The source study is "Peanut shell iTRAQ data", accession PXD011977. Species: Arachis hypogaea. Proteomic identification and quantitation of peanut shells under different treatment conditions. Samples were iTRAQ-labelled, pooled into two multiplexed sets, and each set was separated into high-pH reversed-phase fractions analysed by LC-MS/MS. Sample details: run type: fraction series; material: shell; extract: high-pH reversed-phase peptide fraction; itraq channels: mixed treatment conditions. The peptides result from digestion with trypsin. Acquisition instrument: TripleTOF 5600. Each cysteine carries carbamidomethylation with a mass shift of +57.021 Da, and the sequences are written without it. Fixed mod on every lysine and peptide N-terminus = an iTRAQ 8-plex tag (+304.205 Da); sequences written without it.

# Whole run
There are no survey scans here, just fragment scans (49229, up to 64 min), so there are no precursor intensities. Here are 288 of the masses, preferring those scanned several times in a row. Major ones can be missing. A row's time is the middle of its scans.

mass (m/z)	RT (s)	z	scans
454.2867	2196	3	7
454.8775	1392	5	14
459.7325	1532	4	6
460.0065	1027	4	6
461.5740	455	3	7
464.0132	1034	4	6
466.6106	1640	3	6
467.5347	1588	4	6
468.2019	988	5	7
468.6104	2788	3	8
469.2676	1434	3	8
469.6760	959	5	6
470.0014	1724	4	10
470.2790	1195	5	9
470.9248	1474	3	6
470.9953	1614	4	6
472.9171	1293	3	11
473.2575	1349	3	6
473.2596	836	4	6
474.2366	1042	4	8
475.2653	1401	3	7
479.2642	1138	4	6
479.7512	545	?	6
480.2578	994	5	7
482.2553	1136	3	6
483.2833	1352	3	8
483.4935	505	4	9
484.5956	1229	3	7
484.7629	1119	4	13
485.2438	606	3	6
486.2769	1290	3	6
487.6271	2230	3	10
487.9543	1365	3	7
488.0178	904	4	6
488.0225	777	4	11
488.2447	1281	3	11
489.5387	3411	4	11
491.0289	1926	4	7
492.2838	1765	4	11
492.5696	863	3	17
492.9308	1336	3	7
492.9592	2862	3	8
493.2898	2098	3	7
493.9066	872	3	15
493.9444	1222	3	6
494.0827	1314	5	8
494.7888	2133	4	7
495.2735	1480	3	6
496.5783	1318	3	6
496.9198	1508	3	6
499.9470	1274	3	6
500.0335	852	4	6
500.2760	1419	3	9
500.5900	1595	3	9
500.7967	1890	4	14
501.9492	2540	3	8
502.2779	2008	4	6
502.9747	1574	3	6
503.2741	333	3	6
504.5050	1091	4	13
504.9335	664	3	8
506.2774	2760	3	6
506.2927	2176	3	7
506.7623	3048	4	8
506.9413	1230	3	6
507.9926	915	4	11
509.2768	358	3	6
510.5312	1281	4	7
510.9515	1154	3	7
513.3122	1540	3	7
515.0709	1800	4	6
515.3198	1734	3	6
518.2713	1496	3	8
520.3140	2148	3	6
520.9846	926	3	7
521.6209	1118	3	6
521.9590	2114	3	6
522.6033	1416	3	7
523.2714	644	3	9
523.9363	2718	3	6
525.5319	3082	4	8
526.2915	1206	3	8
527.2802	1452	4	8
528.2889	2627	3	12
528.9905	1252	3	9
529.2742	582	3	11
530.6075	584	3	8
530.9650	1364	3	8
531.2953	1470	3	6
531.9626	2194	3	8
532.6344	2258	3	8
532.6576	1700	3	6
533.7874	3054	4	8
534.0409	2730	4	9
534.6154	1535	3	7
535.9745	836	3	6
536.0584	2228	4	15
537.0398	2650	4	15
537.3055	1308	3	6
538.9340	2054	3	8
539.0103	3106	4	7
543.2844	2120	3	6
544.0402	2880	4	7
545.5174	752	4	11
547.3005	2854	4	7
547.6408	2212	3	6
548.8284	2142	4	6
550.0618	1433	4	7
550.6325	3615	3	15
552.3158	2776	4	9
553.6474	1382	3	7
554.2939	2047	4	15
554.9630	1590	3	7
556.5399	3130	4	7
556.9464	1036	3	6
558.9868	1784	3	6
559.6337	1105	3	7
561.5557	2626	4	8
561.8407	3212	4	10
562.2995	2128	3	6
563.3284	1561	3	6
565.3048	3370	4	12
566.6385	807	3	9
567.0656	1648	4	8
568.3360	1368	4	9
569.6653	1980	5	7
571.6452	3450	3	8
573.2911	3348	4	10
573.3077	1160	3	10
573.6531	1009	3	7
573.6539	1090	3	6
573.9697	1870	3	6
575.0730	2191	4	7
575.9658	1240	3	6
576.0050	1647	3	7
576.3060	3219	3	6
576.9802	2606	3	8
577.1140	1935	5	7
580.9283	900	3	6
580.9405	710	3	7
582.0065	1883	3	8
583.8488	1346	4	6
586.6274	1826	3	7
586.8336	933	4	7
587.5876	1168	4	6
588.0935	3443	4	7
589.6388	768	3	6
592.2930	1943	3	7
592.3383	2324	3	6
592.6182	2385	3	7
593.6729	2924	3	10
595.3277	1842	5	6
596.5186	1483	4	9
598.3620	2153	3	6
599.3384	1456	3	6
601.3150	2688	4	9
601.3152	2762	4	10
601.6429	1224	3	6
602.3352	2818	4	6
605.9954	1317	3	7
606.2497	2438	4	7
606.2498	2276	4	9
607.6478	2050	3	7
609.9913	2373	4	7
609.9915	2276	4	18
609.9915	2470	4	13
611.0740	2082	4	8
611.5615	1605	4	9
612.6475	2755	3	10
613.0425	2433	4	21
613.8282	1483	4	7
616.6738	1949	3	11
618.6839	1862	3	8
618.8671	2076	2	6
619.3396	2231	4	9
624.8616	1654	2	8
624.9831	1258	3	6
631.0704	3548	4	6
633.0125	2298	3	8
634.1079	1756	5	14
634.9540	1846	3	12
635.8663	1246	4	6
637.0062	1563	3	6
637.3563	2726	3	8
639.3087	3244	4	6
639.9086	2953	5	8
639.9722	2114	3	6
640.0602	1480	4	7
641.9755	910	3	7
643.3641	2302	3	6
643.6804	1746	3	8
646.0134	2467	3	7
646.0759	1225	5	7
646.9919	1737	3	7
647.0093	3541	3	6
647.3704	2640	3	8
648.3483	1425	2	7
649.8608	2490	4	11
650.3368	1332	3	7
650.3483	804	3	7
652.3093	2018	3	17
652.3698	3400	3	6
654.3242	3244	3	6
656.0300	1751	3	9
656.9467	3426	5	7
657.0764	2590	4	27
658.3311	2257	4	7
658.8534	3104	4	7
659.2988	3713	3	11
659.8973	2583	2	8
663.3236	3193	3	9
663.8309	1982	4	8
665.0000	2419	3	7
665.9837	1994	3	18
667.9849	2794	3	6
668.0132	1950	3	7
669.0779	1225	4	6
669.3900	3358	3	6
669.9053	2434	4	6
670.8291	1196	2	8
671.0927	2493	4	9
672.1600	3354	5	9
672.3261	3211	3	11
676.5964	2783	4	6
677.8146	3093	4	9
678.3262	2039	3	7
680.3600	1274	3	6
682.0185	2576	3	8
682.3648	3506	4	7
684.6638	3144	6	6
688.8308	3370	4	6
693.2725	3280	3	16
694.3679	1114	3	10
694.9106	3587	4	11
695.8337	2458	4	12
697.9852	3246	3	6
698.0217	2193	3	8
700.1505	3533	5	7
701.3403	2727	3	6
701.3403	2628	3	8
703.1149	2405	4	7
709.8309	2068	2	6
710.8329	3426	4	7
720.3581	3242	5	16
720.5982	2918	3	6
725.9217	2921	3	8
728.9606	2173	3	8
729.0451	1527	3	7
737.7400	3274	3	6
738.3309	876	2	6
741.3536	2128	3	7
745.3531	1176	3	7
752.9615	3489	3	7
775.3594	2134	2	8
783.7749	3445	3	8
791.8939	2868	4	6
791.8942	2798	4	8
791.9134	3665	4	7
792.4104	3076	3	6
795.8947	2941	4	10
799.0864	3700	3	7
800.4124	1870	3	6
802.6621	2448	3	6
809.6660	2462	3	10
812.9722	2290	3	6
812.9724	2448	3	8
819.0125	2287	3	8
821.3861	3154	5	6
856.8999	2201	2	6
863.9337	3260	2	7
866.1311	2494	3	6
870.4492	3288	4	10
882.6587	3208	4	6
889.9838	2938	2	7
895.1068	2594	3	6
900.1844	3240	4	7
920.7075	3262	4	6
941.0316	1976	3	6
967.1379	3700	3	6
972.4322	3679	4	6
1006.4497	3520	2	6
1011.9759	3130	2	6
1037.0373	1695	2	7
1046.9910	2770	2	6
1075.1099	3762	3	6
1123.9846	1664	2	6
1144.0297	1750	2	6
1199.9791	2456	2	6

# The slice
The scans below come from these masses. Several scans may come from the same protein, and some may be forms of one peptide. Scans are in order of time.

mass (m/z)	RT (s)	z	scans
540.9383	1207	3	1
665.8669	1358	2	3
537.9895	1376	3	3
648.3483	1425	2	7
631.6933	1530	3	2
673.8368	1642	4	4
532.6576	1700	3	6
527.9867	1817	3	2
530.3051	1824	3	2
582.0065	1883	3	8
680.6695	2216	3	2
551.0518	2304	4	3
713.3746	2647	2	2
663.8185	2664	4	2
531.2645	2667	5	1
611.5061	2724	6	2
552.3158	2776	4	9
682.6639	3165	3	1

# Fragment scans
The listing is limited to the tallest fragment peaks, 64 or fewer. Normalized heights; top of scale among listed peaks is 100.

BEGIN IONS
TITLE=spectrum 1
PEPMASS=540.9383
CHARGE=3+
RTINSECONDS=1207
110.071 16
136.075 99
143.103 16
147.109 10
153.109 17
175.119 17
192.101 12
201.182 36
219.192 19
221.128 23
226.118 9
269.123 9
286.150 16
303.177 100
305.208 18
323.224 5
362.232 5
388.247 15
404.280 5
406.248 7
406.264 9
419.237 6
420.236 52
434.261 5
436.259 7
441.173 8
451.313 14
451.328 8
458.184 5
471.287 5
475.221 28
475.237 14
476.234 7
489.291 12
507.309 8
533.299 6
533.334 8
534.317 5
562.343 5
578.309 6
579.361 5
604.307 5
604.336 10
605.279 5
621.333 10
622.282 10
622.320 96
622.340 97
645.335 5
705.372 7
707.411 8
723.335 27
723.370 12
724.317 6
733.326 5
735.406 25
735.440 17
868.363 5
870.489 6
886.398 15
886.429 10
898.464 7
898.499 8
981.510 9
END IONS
Peak annotations: 303.177 is y_2, 136.075 is Imm-Y, 622.340 is b_3, 475.221 is y_4, 723.335 is y_6, 735.406 is b_4, 305.208 is tag ion, 175.119 is y_1, 286.150 is y_2-17, 886.398 is y_7, 489.291 is b_2-18, 604.336 is b_3-18, 622.282 is y_5, 406.264 is b_1, 981.510 is b_6-18, 898.499 is b_5, 507.309 is b_2, 870.489 is a_5, 604.307 is y_5-18, 605.279 is y_5-17, 868.363 is y_7-18, 458.184 is y_4-17
Leading candidate: TTDLYTFGDQR
How sure: very strong, 99%
Competing matches: none
From: Carboxypeptidase (Ahy_B09g099079, A0A444XST2)

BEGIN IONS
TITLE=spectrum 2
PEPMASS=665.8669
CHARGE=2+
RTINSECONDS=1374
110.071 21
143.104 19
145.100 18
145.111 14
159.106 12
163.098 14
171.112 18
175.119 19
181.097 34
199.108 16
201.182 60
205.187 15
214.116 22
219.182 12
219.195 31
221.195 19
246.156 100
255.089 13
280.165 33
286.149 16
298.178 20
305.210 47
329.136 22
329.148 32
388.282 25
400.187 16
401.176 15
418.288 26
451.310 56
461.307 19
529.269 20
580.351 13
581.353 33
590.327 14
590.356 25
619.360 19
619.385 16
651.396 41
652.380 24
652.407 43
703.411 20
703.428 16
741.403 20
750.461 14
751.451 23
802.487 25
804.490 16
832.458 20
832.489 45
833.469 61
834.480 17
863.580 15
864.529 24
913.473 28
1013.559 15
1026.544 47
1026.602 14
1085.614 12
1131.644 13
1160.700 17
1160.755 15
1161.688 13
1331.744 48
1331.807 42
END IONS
Peak annotations: 246.156 is y_2, 305.210 is tag ion, 913.473 is y_9, 418.288 is b_1, 590.356 is b_3, 802.487 is b_5, 529.269 is y_5, 741.403 is y_7, 175.119 is y_1, 703.428 is b_4, 1085.614 is b_8
Leading candidate: LGDIVPADAR
How sure: very strong, 99%
Competing matches: none
From: Plasma membrane ATPase (Ahy_A04g020463, A0A445DHT1)

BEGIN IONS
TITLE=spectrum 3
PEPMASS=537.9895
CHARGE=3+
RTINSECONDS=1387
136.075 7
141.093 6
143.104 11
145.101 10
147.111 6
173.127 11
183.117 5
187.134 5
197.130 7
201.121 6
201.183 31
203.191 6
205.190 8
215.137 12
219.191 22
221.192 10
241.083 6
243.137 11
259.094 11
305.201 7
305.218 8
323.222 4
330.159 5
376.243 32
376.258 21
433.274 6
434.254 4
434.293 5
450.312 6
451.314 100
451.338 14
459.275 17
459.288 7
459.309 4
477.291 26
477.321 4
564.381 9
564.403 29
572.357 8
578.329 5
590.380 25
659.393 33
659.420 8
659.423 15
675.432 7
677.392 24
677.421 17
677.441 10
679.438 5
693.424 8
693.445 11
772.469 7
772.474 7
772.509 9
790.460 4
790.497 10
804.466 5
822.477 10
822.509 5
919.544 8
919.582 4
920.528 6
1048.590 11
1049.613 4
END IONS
Peak annotations: 451.314 is y_1, 659.393 is b_4-18, 376.243 is b_1, 564.403 is y_2, 477.291 is b_2, 590.380 is b_3, 677.421 is b_4, 215.137 is int TI, 1048.590 is b_7, 173.127 is int IS-28, 243.137 is int LE, 259.094 is int EE, 693.445 is y_3, 822.477 is y_4, 790.497 is b_5, 919.544 is b_6, 572.357 is b_3-18, 459.288 is b_2-18, 772.474 is b_5-18, 675.432 is y_3-18, 197.130 is int TI-18, 201.121 is int IS, 241.083 is int EE-18, 804.466 is y_4-18, 434.293 is y_1-17
Leading candidate: ATISLEEIK
How sure: very strong, 99%
Competing matches: none
From: Plasma membrane ATPase (Ahy_A04g020463, A0A445DHT1)

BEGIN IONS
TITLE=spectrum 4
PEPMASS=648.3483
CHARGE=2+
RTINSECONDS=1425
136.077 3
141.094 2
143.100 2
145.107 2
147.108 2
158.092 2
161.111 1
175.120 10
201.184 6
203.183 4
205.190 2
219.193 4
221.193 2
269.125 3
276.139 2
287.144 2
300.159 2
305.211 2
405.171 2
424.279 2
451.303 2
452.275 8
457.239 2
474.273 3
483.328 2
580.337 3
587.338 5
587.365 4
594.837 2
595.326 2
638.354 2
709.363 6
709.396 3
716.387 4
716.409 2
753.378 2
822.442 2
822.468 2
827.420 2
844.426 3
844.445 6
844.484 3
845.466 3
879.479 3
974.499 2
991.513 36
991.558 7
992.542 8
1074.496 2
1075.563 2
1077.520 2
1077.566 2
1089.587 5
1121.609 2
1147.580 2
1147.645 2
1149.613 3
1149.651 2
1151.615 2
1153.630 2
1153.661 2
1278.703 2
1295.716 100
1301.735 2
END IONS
Peak annotations: 1295.716 is precursor, 175.120 is y_1, 992.542 is b_6, 452.275 is b_1, 844.445 is y_7, 587.338 is y_5, 716.387 is y_6, 474.273 is y_4, 580.337 is b_2, 709.396 is b_3, 879.479 is b_5, 424.279 is a_1, 305.211 is tag ion, 158.092 is y_1-17, 1121.609 is b_7, 300.159 is int EIG, 457.239 is y_4-17, 827.420 is y_7-17, 822.468 is b_4, 287.144 is y_2-17
Leading candidate: FQEIGLER
How sure: very strong, 99%
Competing matches: none
From: Sucrose synthase (Ahy_A01g001757, A0A445EPP4)

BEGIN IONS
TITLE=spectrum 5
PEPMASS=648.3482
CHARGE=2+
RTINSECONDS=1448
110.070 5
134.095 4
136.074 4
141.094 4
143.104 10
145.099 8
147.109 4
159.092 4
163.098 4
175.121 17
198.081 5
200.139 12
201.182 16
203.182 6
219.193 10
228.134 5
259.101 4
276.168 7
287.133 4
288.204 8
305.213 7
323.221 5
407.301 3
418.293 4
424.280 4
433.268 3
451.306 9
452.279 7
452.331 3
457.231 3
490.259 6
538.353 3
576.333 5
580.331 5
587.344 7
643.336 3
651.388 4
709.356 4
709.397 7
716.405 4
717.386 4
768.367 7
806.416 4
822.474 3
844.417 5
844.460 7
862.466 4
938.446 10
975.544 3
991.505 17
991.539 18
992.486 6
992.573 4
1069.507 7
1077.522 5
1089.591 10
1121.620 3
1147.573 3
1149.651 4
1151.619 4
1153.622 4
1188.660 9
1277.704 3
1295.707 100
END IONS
The same precursor as scan 4 and at about the same time. The peaks in common include scan 4's b_1, b_2, b_3, b_4, b_7, y_1, y_5 and y_7.
Peak annotations: 175.121 is y_1, 305.213 is tag ion, 452.279 is b_1, 587.344 is y_5, 709.397 is b_3, 844.460 is y_7, 580.331 is b_2, 287.133 is y_2-17, 992.573 is b_6, 424.280 is a_1, 716.405 is y_6, 862.466 is b_5-17, 1121.620 is b_7, 975.544 is b_6-17, 457.231 is y_4-17, 822.474 is b_4
Leading candidate: FQEIGLER
How sure: very strong, 99%
Competing matches: none
From: Sucrose synthase (Ahy_A01g001757, A0A445EPP4)

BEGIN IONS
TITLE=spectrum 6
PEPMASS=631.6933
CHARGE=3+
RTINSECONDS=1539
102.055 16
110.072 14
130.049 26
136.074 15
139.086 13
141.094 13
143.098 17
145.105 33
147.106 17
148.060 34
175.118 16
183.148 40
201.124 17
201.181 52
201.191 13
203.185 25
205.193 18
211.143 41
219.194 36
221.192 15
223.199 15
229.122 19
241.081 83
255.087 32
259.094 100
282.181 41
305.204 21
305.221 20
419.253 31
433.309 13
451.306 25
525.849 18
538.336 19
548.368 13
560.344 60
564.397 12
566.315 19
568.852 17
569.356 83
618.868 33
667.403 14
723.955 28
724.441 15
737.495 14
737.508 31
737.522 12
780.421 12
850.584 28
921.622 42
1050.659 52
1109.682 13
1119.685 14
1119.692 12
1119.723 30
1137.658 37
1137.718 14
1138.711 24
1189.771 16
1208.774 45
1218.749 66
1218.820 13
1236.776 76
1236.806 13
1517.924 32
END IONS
Peak annotations: 259.094 is y_2-18, 569.356 is b_5^2, 1236.776 is b_6, 1218.749 is b_6-18, 560.344 is b_5-18^2, 1050.659 is b_4, 1208.774 is a_6, 921.622 is b_3, 211.143 is int PL, 282.181 is int PLA, 183.148 is int PL-28, 148.060 is y_1, 618.868 is b_6^2, 1517.924 is b_9, 737.508 is b_1, 723.955 is b_8^2, 850.584 is b_2, 130.049 is y_1-18, 525.849 is b_4^2, 102.055 is Imm-E, 667.403 is b_7^2, 1137.718 is b_5, 1119.692 is b_5-18
Leading candidate: KLAESVPLAVEE
How sure: very strong, 99%
Competing matches: none
From: Sucrose synthase (Ahy_A01g001757, A0A445EPP4)

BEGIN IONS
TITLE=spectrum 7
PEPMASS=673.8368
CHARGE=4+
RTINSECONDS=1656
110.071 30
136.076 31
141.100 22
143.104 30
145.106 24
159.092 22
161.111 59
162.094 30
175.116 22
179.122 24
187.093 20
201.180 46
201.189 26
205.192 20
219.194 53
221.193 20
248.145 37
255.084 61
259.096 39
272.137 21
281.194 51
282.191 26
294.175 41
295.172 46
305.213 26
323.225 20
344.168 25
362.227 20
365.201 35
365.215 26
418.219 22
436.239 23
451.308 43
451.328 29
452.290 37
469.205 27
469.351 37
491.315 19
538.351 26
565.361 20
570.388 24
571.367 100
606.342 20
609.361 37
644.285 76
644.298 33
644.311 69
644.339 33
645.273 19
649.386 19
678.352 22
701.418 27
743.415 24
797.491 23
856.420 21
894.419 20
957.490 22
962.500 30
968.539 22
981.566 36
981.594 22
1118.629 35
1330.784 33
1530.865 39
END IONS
Peak annotations: 1530.865 is b_11, 609.361 is b_8^2, 1118.629 is b_7, 644.298 is y_5, 1330.784 is b_9, 110.071 is Imm-H, 701.418 is b_10^2, 305.213 is tag ion, 570.388 is b_3-18, 175.116 is y_1, 418.219 is y_3, 968.539 is b_14^2, 272.137 is y_2-17, 362.227 is b_1
Leading candidate: GILQHHQVIAEFEEIPEENR
How sure: very strong, 99%
Competing matches: none
From: Sucrose synthase (Ahy_A01g001757, A0A445EPP4)

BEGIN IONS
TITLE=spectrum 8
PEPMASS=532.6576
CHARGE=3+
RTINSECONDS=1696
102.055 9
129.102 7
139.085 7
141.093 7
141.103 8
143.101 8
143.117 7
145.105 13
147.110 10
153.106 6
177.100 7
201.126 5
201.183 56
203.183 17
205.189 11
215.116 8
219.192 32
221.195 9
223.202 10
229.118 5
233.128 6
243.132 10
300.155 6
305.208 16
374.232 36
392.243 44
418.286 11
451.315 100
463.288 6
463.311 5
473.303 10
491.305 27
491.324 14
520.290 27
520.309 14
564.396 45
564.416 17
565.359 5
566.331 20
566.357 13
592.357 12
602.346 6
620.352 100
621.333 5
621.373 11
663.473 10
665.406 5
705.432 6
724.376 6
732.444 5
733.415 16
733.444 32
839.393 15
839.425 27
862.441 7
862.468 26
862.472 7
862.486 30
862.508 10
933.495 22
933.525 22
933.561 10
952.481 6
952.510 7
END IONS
Peak annotations: 451.315 is y_1, 620.352 is b_3, 564.396 is y_2, 392.243 is b_1, 733.444 is b_4, 862.486 is b_5, 491.305 is b_2, 933.525 is b_6, 305.208 is tag ion, 592.357 is a_3, 243.132 is int EL, 473.303 is b_2-18, 663.473 is y_3, 102.055 is Imm-E, 705.432 is a_4, 300.155 is int EAV, 602.346 is b_3-18, 201.126 is int VE-28, 229.118 is int VE, 463.311 is a_2
Leading candidate: SVELEAVLK
How sure: very strong, 99%
Competing matches: none
From: a variant or close relative of Plasma membrane ATPase (Ahy_A04g020463, A0A445DHT1)
Probable second peptide in the scan: SAGFGDILADQSVDK/4 at m/z 533.54, with 520.309 is b_3, 665.406 is y_3, 839.425 is b_6, 952.510 is b_7

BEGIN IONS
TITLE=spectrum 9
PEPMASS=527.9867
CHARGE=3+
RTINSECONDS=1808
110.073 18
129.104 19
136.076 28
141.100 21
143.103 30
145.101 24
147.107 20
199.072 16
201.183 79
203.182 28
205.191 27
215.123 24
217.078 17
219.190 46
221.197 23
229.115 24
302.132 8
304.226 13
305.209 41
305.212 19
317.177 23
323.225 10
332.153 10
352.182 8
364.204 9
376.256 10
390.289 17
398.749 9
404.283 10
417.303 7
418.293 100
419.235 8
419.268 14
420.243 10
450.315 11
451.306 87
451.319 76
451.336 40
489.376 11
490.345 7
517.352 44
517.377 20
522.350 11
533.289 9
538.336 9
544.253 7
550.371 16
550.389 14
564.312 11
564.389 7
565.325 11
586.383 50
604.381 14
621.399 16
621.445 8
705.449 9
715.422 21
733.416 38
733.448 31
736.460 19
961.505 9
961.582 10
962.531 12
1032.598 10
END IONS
Peak annotations: 418.293 is b_1, 451.319 is y_1, 586.383 is b_3-18, 733.448 is b_4, 715.422 is b_4-18, 517.377 is b_2, 736.460 is y_4, 305.212 is tag ion, 390.289 is a_1, 550.389 is y_2, 604.381 is b_3, 489.376 is a_2, 961.582 is b_6, 1032.598 is b_7, 705.449 is a_4, 533.289 is y_7^2, 621.445 is y_3
Leading candidate: LVSEIDAVK
How sure: very strong, 99%
Competing matches: none
From: Stress-response A/B barrel domain-containing protein (Ahy_A08g039458, A0A444Y7G3)

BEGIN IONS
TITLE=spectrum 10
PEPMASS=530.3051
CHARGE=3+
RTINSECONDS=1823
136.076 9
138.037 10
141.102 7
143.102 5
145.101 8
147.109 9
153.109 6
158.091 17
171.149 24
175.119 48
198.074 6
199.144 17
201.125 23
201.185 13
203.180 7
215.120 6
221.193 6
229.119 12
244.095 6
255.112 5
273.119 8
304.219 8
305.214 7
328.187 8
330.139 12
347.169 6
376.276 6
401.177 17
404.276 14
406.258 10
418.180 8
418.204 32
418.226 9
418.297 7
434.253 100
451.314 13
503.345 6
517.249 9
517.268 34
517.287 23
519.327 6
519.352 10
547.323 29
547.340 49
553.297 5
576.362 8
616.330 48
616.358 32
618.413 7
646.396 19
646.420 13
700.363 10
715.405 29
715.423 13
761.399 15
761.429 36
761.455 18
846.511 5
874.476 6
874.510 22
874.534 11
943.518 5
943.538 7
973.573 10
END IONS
Peak annotations: 434.253 is b_1, 547.340 is b_2, 616.330 is y_6, 175.119 is y_1, 761.429 is b_4, 517.268 is y_5, 418.204 is y_4, 715.405 is y_7, 171.149 is int VV-28, 201.125 is int N(deam)L-28, 874.510 is b_5, 646.396 is b_3, 199.144 is int VV, 401.177 is y_4-17, 158.091 is y_1-17, 330.139 is y_3-17, 229.119 is int N(deam)L, 406.258 is a_1, 973.573 is b_6, 519.352 is a_2, 273.119 is y_2-17, 328.187 is int LVN(deam), 618.413 is a_3, 305.214 is tag ion, 244.095 is int AGD, 347.169 is y_3, 943.518 is y_9, 846.511 is a_5
Leading candidate: ELVN(deam)LVVVAGDR
How sure: very strong, 99%
Competing matches: none
From: Sucrose synthase (Ahy_A01g001757, A0A445EPP4)

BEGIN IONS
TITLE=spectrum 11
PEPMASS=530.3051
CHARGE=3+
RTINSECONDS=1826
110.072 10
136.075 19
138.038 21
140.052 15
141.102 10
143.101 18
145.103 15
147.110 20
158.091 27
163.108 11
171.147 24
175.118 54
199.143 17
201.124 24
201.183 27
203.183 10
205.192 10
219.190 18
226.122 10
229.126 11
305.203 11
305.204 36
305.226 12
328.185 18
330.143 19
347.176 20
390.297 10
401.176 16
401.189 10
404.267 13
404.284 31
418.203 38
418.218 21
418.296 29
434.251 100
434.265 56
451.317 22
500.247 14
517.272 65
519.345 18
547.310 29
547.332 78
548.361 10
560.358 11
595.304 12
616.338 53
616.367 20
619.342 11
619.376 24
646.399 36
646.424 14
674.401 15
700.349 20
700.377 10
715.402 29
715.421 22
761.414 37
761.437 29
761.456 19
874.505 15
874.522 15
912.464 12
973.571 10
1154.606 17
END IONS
Same precursor as scan 10 and at about the same time. Recurring here: that scan's b_5, b_6, y_1, y_3, y_4, y_5, y_6 and y_7.
Peak annotations: 434.251 is b_1, 547.332 is b_2, 517.272 is y_5, 175.118 is y_1, 616.338 is y_6, 418.203 is y_4, 646.399 is b_3, 761.437 is b_4, 715.402 is y_7, 158.091 is y_1-17, 171.147 is int VV-28, 347.176 is y_3, 330.143 is y_3-17, 519.345 is a_2, 328.185 is int LVN(deam), 199.143 is int VV, 401.176 is y_4-17, 874.522 is b_5, 500.247 is y_5-17, 973.571 is b_6
Leading candidate: ELVN(deam)LVVVAGDR
How sure: very strong, 99%
Competing matches: none
From: Sucrose synthase (Ahy_A01g001757, A0A445EPP4)

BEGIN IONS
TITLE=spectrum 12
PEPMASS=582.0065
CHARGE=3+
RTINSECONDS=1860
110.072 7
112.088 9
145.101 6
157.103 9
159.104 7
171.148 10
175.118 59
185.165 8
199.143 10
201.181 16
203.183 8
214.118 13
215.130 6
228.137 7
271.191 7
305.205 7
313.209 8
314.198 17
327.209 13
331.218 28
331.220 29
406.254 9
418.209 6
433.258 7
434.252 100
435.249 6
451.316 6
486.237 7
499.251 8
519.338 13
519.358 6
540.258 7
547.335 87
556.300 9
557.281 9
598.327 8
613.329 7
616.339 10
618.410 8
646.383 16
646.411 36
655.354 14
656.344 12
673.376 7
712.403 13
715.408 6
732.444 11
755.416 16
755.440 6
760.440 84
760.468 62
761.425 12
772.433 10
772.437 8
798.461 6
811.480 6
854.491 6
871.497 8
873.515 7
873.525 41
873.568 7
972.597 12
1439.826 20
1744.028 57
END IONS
Compared with scan 10, this peptide measures about 155.10 Da heavier. Recurring here: that scan's b_1, b_2, b_3 and y_1.
Peak annotations: 434.252 is b_1, 547.335 is b_2, 760.440 is b_4, 175.118 is y_1, 1744.028 is precursor, 873.525 is b_5, 646.411 is b_3, 331.220 is y_2, 314.198 is y_2-17, 755.416 is y_7-17, 655.354 is y_6-18, 519.338 is a_2, 214.118 is int VN, 656.344 is y_6-17, 972.597 is b_6, 732.444 is a_4, 171.148 is int VV-28, 199.143 is int VV, 557.281 is y_5-17, 406.254 is a_1, 112.088 is Imm-R-17, 556.300 is y_5-18, 618.410 is a_3, 772.437 is y_7, 313.209 is y_2-18, 871.497 is y_8, 305.205 is tag ion, 228.137 is int NL, 486.237 is y_4-17, 673.376 is y_6, 854.491 is y_8-17, 435.249 is b_1+i
Leading candidate: ELVNLVVVAGDRR
How sure: very strong, 99%
Competing matches: none
From: Sucrose synthase (Ahy_A01g001757, A0A445EPP4)

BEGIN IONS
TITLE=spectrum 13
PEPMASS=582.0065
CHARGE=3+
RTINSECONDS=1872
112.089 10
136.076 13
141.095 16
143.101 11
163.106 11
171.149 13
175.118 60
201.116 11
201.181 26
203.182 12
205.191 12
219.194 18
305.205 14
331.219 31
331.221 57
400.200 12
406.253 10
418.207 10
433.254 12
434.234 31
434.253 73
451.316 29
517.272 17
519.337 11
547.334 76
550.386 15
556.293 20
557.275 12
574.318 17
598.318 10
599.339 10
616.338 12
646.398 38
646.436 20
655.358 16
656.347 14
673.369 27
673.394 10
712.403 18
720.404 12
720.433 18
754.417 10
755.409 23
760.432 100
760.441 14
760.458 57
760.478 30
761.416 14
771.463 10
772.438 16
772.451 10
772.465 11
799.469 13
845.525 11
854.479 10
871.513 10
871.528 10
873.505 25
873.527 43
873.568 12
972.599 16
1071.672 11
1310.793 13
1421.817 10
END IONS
Same precursor as scan 12 and at about the same time. The peaks in common include scan 12's b_4, b_5, b_6, y_1, y_2, y_6, y_7 and y_8.
Peak annotations: 547.334 is b_2, 434.253 is b_1, 175.118 is y_1, 760.458 is b_4, 331.221 is y_2, 873.527 is b_5, 646.398 is b_3, 673.369 is y_6, 755.409 is y_7-17, 556.293 is y_5-18, 574.318 is y_5, 772.438 is y_7, 655.358 is y_6-18, 972.599 is b_6, 656.347 is y_6-17, 1310.793 is y_12, 557.275 is y_5-17, 519.337 is a_2, 1071.672 is b_7, 845.525 is a_5, 854.479 is y_8-17, 871.513 is y_8, 599.339 is y_11^2, 754.417 is y_7-18, 112.089 is Imm-R-17, 406.253 is a_1
Leading candidate: ELVNLVVVAGDRR
How sure: very strong, 99%
Competing matches: none
From: Sucrose synthase (Ahy_A01g001757, A0A445EPP4)

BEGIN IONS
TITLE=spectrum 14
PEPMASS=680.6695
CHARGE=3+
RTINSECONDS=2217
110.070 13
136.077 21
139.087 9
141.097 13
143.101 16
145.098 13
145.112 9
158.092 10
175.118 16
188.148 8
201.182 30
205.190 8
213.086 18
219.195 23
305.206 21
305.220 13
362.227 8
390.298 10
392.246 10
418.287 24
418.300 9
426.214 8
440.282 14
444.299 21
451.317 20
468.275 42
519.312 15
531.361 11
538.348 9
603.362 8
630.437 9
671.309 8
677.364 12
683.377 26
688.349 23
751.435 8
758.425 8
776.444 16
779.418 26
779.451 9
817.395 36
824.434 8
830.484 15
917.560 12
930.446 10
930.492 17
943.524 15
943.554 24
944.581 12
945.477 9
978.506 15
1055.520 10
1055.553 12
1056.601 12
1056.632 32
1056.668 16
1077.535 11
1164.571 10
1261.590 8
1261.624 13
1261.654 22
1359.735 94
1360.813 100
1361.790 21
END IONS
Peak annotations: 468.275 is b_1, 817.395 is y_6, 779.418 is b_4, 688.349 is y_5, 136.077 is Imm-Y, 305.206 is tag ion, 930.492 is y_7, 175.118 is y_1, 440.282 is a_1, 110.070 is Imm-H, 1261.624 is y_10, 1077.535 is y_8, 158.092 is y_1-17, 1164.571 is y_9, 945.477 is b_6-18, 751.435 is a_4, 426.214 is y_3, 671.309 is y_5-17
Leading candidate: YPDVPSFLEYVHNR
How sure: very strong, 99%
Competing matches: none
From: Glycerol-3-phosphate acyltransferase RAM2 (Ahy_B09g098433, A0A444XR76)

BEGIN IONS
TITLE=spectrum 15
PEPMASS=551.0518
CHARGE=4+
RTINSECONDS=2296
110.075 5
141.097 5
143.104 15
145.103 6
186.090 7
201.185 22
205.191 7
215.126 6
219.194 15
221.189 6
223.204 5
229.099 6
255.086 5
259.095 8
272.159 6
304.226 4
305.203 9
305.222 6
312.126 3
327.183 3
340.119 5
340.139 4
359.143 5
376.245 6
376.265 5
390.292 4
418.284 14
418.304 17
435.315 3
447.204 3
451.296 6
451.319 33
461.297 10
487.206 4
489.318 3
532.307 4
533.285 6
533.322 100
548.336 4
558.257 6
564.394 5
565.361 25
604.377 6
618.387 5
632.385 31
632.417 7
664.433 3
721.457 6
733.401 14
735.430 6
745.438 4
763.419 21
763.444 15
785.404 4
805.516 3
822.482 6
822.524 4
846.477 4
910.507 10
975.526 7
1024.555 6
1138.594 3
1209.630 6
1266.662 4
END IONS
Peak annotations: 533.322 is b_2, 451.319 is y_1, 632.385 is b_3, 565.361 is y_2, 418.304 is b_1, 763.444 is b_4, 910.507 is b_5, 186.090 is int NA, 1024.555 is b_6, 604.377 is a_3, 721.457 is y_4, 1209.630 is b_8, 822.482 is y_5, 272.159 is int GIT, 229.099 is int NN, 1266.662 is b_9, 532.307 is y_8^2, 548.336 is y_2-17, 390.292 is a_1, 785.404 is y_12^2, 745.438 is b_4-18, 1138.594 is b_7, 447.204 is int FNNA, 664.433 is y_3
Leading candidate: LDVMFNNAGITGVNK
How sure: very strong, 99%
Competing matches: none
From: Secoisolariciresinol dehydrogenase (Ahy_A08g040601, A0A445BZQ3)

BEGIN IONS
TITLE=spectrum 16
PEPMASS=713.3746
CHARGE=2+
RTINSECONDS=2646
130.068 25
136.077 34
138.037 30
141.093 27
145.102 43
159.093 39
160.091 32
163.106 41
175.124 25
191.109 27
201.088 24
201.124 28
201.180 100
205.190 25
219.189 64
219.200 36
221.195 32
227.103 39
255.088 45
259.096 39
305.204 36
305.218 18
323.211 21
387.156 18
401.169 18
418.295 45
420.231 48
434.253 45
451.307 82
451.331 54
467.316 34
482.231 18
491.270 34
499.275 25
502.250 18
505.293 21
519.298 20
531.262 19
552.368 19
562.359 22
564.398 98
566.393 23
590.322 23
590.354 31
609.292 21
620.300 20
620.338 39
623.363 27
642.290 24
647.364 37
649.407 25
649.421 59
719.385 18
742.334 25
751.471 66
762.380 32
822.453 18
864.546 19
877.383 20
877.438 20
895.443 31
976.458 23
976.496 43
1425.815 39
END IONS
Peak annotations: nothing assigned
Leading candidate: not identified

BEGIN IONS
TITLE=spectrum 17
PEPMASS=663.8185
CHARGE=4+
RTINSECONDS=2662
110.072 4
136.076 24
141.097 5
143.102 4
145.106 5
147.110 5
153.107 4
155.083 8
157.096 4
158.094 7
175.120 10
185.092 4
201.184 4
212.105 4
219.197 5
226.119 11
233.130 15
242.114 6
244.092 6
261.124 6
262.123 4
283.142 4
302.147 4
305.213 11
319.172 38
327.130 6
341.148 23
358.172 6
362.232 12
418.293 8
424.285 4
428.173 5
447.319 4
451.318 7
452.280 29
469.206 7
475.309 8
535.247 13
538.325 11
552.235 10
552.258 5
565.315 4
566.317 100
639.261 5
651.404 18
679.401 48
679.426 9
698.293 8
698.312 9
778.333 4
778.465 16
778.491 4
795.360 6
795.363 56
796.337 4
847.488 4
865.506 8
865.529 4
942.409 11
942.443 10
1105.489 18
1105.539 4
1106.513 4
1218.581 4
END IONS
Peak annotations: 566.317 is b_2, 795.363 is y_7, 679.401 is b_3, 319.172 is y_3, 452.280 is b_1, 136.076 is Imm-Y, 341.148 is y_6-17^2, 651.404 is a_3, 1105.489 is y_9, 778.465 is b_4, 233.130 is int PY-28, 535.247 is y_5, 538.325 is a_2, 226.119 is int PGA, 305.213 is tag ion, 175.120 is y_1, 942.443 is y_8, 698.312 is y_6, 155.083 is int PG, 865.506 is b_5, 158.094 is y_1-17, 469.206 is int PGADQ, 244.092 is int DQ, 261.124 is int PY, 242.114 is int SPG, 302.147 is y_3-17, 778.333 is y_7-17, 847.488 is b_5-18, 424.285 is a_1, 1218.581 is y_10, 157.096 is int SP-28, 185.092 is int SP
Leading candidate: FNIVSPGADQTIYFPYTDGSR
How sure: very strong, 99%
Competing matches: none
From: Sucrose synthase (Ahy_A01g001757, A0A445EPP4)

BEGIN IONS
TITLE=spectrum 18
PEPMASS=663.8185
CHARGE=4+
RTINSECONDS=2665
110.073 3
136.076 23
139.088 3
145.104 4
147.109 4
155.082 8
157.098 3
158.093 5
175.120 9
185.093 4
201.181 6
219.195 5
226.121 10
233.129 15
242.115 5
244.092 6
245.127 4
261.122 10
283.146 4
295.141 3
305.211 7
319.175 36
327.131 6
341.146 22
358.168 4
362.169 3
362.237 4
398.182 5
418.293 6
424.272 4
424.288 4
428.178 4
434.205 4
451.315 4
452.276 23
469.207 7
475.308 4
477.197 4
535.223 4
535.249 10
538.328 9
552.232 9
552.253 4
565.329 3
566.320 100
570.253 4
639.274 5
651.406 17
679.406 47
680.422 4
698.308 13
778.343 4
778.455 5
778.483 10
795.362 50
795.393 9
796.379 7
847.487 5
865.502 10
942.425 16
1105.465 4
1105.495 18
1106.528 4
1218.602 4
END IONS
The same precursor as scan 17 and at about the same time. Shared peaks include that scan's y_1, y_3, y_5, y_6, y_7, y_8, y_9 and y_10.
Peak annotations: 566.320 is b_2, 795.362 is y_7, 679.406 is b_3, 319.175 is y_3, 136.076 is Imm-Y, 452.276 is b_1, 341.146 is y_6-17^2, 1105.495 is y_9, 651.406 is a_3, 942.425 is y_8, 233.129 is int PY-28, 698.308 is y_6, 226.121 is int PGA, 865.502 is b_5, 261.122 is int PY, 535.249 is y_5, 778.483 is b_4, 175.120 is y_1, 538.328 is a_2, 155.082 is int PG, 305.211 is tag ion, 469.207 is int PGADQ, 796.379 is y_7+i, 244.092 is int DQ, 158.093 is y_1-17, 398.182 is y_7^2, 847.487 is b_5-18, 242.115 is int SPG, 778.343 is y_7-17, 424.288 is a_1, 570.253 is int PGADQT, 185.093 is int SP, 434.205 is y_4, 477.197 is int PYTD, 245.127 is y_2-17, 1218.602 is y_10, 157.098 is int SP-28, 362.169 is int PYT
Leading candidate: FNIVSPGADQTIYFPYTDGSR
How sure: very strong, 99%
Competing matches: none
From: Sucrose synthase (Ahy_A01g001757, A0A445EPP4)

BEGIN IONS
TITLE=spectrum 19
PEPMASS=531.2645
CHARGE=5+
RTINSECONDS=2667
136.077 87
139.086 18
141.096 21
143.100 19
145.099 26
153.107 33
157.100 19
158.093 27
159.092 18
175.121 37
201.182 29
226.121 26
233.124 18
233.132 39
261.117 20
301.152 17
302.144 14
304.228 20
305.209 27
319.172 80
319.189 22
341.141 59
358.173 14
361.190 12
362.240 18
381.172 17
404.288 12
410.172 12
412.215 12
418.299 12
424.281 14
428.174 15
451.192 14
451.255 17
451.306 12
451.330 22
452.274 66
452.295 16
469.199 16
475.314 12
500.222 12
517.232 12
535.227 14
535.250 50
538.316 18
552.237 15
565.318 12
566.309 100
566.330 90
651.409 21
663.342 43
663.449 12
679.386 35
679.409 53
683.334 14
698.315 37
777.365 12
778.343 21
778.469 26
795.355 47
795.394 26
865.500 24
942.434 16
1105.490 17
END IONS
Same neutral mass as scan 17, at another charge and at about the same time. The peaks in common include scan 17's b_5, y_1, y_3, y_5, y_6, y_7, y_8 and y_9.
Peak annotations: 566.330 is b_2, 136.077 is Imm-Y, 319.172 is y_3, 452.274 is b_1, 341.141 is y_6-17^2, 679.409 is b_3, 535.250 is y_5, 795.355 is y_7, 175.121 is y_1, 698.315 is y_6, 305.209 is tag ion, 158.093 is y_1-17, 778.469 is b_4, 226.121 is int PGA, 865.500 is b_5, 651.409 is a_3, 778.343 is y_7-17, 538.316 is a_2, 301.152 is y_3-18, 1105.490 is y_9, 469.199 is int PGADQ, 942.434 is y_8, 424.281 is a_1, 302.144 is y_3-17, 517.232 is y_5-18, 777.365 is y_7-18
Leading candidate: FNIVSPGADQTIYFPYTDGSR
How sure: very strong, 99%
Competing matches: none
From: Sucrose synthase (Ahy_A01g001757, A0A445EPP4)

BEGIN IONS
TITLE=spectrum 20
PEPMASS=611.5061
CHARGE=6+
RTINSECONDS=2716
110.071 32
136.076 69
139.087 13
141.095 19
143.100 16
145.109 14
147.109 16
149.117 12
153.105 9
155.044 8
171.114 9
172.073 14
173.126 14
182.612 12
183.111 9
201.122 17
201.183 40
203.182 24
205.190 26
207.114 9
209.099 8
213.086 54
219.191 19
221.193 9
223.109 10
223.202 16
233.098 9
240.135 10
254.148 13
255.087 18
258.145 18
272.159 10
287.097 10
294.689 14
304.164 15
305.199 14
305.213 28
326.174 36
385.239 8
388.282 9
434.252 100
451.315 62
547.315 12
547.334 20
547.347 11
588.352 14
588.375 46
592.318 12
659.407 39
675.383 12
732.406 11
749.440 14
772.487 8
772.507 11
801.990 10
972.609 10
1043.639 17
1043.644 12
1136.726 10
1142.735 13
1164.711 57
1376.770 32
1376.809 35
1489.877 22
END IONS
Peak annotations: 434.252 is b_1, 136.076 is Imm-Y, 451.315 is y_1, 1164.711 is b_5, 213.086 is int PD, 588.375 is y_2, 659.407 is y_3, 326.174 is int PDL, 1376.809 is b_7, 110.071 is Imm-H, 305.213 is tag ion, 1489.877 is b_8, 547.334 is b_2, 258.145 is int VAS, 201.122 is int SL, 173.126 is int SL-28, 172.073 is int GN, 294.689 is y_2^2, 254.148 is int ASL-18, 1142.735 is y_8, 675.383 is b_3, 1043.644 is y_7, 732.406 is b_4, 772.507 is y_4, 1136.726 is a_5, 801.990 is b_9^2, 240.135 is int VAS-18, 287.097 is int DGN, 272.159 is int ASL, 972.609 is y_6, 171.114 is int VA, 183.111 is int SL-18, 209.099 is int AH, 385.239 is int ASLL
Leading candidate: ELQGKPDLIVGNYSDGNIVASLLAHK
How sure: very strong, 99%
Competing matches: none
From: Sucrose synthase (Ahy_A01g001757, A0A445EPP4)

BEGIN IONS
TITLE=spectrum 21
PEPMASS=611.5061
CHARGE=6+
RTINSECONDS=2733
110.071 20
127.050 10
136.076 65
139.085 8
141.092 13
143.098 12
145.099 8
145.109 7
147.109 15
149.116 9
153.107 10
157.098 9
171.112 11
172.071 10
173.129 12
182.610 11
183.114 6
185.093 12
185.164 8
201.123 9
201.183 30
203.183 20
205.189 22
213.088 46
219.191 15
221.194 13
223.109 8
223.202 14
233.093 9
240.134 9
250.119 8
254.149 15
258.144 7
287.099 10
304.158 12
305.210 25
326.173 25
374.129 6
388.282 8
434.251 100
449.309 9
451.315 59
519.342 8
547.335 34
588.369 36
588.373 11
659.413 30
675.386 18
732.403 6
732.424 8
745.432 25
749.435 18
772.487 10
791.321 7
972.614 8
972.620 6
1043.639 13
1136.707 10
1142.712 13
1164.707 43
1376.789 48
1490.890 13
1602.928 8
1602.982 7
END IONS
Same precursor as scan 20 and at about the same time. The peaks in common include scan 20's b_5, b_7, y_1, y_2, y_3, y_6, y_7 and y_8.
Peak annotations: 434.251 is b_1, 136.076 is Imm-Y, 451.315 is y_1, 1376.789 is b_7, 213.088 is int PD, 1164.707 is b_5, 547.335 is b_2, 659.413 is y_3, 745.432 is b_8^2, 305.210 is tag ion, 326.173 is int PDL, 110.071 is Imm-H, 675.386 is b_3, 1043.639 is y_7, 1142.712 is y_8, 173.129 is int SL-28, 185.093 is int PD-28, 171.112 is int VA, 588.373 is y_2, 1136.707 is a_5, 172.071 is int GN, 287.099 is int DGN, 772.487 is y_4, 157.098 is int VG, 240.134 is int VAS-18, 201.123 is int SL, 972.614 is y_6, 732.424 is b_4, 519.342 is a_2, 1602.982 is b_9, 258.144 is int VAS, 183.114 is int SL-18, 374.129 is int SDGN
Leading candidate: ELQGKPDLIVGNYSDGNIVASLLAHK
How sure: very strong, 99%
Competing matches: none
From: Sucrose synthase (Ahy_A01g001757, A0A445EPP4)

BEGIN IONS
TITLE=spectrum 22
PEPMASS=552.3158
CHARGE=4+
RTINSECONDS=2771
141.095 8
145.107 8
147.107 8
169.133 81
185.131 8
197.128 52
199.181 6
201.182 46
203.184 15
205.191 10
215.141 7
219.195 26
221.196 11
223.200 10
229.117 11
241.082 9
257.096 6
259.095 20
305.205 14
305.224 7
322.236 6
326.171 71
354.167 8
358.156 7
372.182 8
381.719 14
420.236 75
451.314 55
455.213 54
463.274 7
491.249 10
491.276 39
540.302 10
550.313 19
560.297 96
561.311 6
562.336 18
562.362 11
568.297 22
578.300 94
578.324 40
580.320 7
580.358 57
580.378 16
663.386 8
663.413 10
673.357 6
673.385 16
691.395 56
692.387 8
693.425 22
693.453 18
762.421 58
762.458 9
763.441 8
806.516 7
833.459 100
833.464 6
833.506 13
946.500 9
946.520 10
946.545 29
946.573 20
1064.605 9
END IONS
Peak annotations: 560.297 is b_3-18, 578.300 is b_3, 169.133 is int PV-28, 420.236 is b_1, 326.171 is int PVE, 762.421 is b_5, 580.358 is y_2, 691.395 is b_4, 451.314 is y_1, 455.213 is int PVEE, 197.128 is int PV, 491.276 is b_2, 946.545 is b_7, 568.297 is int PVEEL, 259.095 is int EE, 550.313 is a_3, 693.453 is y_3, 562.336 is y_2-18, 673.385 is b_4-18, 229.117 is int VE, 241.082 is int EE-18, 1064.605 is y_6, 692.387 is b_4+i, 663.386 is a_4, 185.131 is int IA, 358.156 is int VEE, 806.516 is y_4, 463.274 is a_2, 833.464 is b_6
Leading candidate: DASIAALPVEELIEK
How sure: very strong, 99%
Competing matches: none
From: Plasma membrane ATPase (Ahy_A04g020463, A0A445DHT1)

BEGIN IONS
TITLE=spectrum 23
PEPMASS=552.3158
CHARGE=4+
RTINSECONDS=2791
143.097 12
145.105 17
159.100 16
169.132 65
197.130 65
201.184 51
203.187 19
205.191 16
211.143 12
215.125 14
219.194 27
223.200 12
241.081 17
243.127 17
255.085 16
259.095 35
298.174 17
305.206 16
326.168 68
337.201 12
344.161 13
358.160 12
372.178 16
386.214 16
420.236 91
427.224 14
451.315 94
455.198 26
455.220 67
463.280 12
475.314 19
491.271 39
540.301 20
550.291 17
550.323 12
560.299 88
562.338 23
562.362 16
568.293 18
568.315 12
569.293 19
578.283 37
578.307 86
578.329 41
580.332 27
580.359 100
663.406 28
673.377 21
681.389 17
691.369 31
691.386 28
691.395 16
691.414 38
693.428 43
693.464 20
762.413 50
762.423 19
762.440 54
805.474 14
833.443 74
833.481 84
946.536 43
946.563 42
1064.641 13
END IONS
Same precursor as scan 22 and at about the same time. Shared peaks include that scan's b_2, b_3, b_4, b_5, b_6, b_7, y_1 and y_2.
Peak annotations: 580.359 is y_2, 451.315 is y_1, 420.236 is b_1, 560.299 is b_3-18, 578.307 is b_3, 833.481 is b_6, 326.168 is int PVE, 455.220 is int PVEE, 693.428 is y_3, 946.563 is b_7, 491.271 is b_2, 673.377 is b_4-18, 762.423 is b_5, 568.293 is int PVEEL, 681.389 is int PVEELI, 372.178 is int EEL, 691.395 is b_4, 562.362 is y_2-18, 805.474 is a_6, 1064.641 is y_6, 358.160 is int VEE, 463.280 is a_2, 550.323 is a_3
Leading candidate: DASIAALPVEELIEK
How sure: very strong, 99%
Competing matches: none
From: Plasma membrane ATPase (Ahy_A04g020463, A0A445DHT1)

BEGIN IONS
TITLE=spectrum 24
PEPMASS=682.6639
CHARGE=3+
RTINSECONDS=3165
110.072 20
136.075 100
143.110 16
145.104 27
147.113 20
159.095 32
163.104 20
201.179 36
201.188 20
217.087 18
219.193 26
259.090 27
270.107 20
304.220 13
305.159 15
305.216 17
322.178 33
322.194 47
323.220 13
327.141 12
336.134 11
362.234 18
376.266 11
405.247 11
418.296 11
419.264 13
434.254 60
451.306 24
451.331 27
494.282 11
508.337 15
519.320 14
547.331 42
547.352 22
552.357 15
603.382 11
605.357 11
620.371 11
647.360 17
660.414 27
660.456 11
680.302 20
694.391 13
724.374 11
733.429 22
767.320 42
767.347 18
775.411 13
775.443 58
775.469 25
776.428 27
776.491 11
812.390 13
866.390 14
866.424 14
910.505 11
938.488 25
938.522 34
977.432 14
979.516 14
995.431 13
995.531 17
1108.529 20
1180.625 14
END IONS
Peak annotations: 136.075 is Imm-Y, 434.254 is b_1, 775.443 is b_4, 767.320 is y_6, 547.331 is b_2, 938.522 is b_5, 322.178 is y_2, 660.414 is b_3, 1108.529 is y_9, 680.302 is y_5, 305.159 is y_2-17, 866.390 is y_7, 1180.625 is b_7, 977.432 is y_8-18, 995.431 is y_8, 910.505 is a_5
Leading candidate: ELIDYLEVSENDFR
How sure: very strong, 99%
Competing matches: none
From: AP-1 complex subunit gamma (Ahy_B05g078275, A0A444Z6Q3)

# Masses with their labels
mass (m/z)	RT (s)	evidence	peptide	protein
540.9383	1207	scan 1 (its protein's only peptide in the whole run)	TTDLYTFGDQR	Carboxypeptidase (A0A444XST2) (rests on one peptide)
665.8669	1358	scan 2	LGDIVPADAR	Plasma membrane ATPase (A0A445DHT1)
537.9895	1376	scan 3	ATISLEEIK	Plasma membrane ATPase (A0A445DHT1)
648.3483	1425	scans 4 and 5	FQEIGLER	Sucrose synthase (A0A445EPP4)
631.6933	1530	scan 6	KLAESVPLAVEE	Sucrose synthase (A0A445EPP4)
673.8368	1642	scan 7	GILQHHQVIAEFEEIPEENR	Sucrose synthase (A0A445EPP4)
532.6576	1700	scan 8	SVELEAVLK	a variant or close relative of Plasma membrane ATPase (A0A445DHT1)
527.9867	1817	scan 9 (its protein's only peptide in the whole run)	LVSEIDAVK	Stress-response A/B barrel domain-containing protein (A0A444Y7G3) (rests on one peptide)
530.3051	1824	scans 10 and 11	ELVN(deam)LVVVAGDR	Sucrose synthase (A0A445EPP4)
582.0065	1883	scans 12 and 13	ELVNLVVVAGDRR	Sucrose synthase (A0A445EPP4)
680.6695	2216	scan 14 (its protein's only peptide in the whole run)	YPDVPSFLEYVHNR	Glycerol-3-phosphate acyltransferase RAM2 (A0A444XR76) (rests on one peptide)
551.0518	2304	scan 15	LDVMFNNAGITGVNK	Secoisolariciresinol dehydrogenase (A0A445BZQ3)
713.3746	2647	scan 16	unknown	-
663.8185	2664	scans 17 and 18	FNIVSPGADQTIYFPYTDGSR	Sucrose synthase (A0A445EPP4)
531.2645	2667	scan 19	FNIVSPGADQTIYFPYTDGSR	Sucrose synthase (A0A445EPP4)
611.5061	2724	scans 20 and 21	ELQGKPDLIVGNYSDGNIVASLLAHK	Sucrose synthase (A0A445EPP4)
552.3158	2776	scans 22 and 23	DASIAALPVEELIEK	Plasma membrane ATPase (A0A445DHT1)
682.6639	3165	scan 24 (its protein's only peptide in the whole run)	ELIDYLEVSENDFR	AP-1 complex subunit gamma (A0A444Z6Q3) (rests on one peptide)

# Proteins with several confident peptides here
- Scans 2, 3, 8, 22 and 23: 4 peptides of Plasma membrane ATPase (Ahy_A04g020463, A0A445DHT1) or of its close relatives.
- Scans 4, 5, 6, 7, 10, 11, 12, 13, 17, 18, 19, 20 and 21: 7 peptides of Sucrose synthase (Ahy_A01g001757, A0A445EPP4). These scans cover residues 40-59, 231-238, 401-426, 519-539, 600-612 and 795-806 of its 806 residues.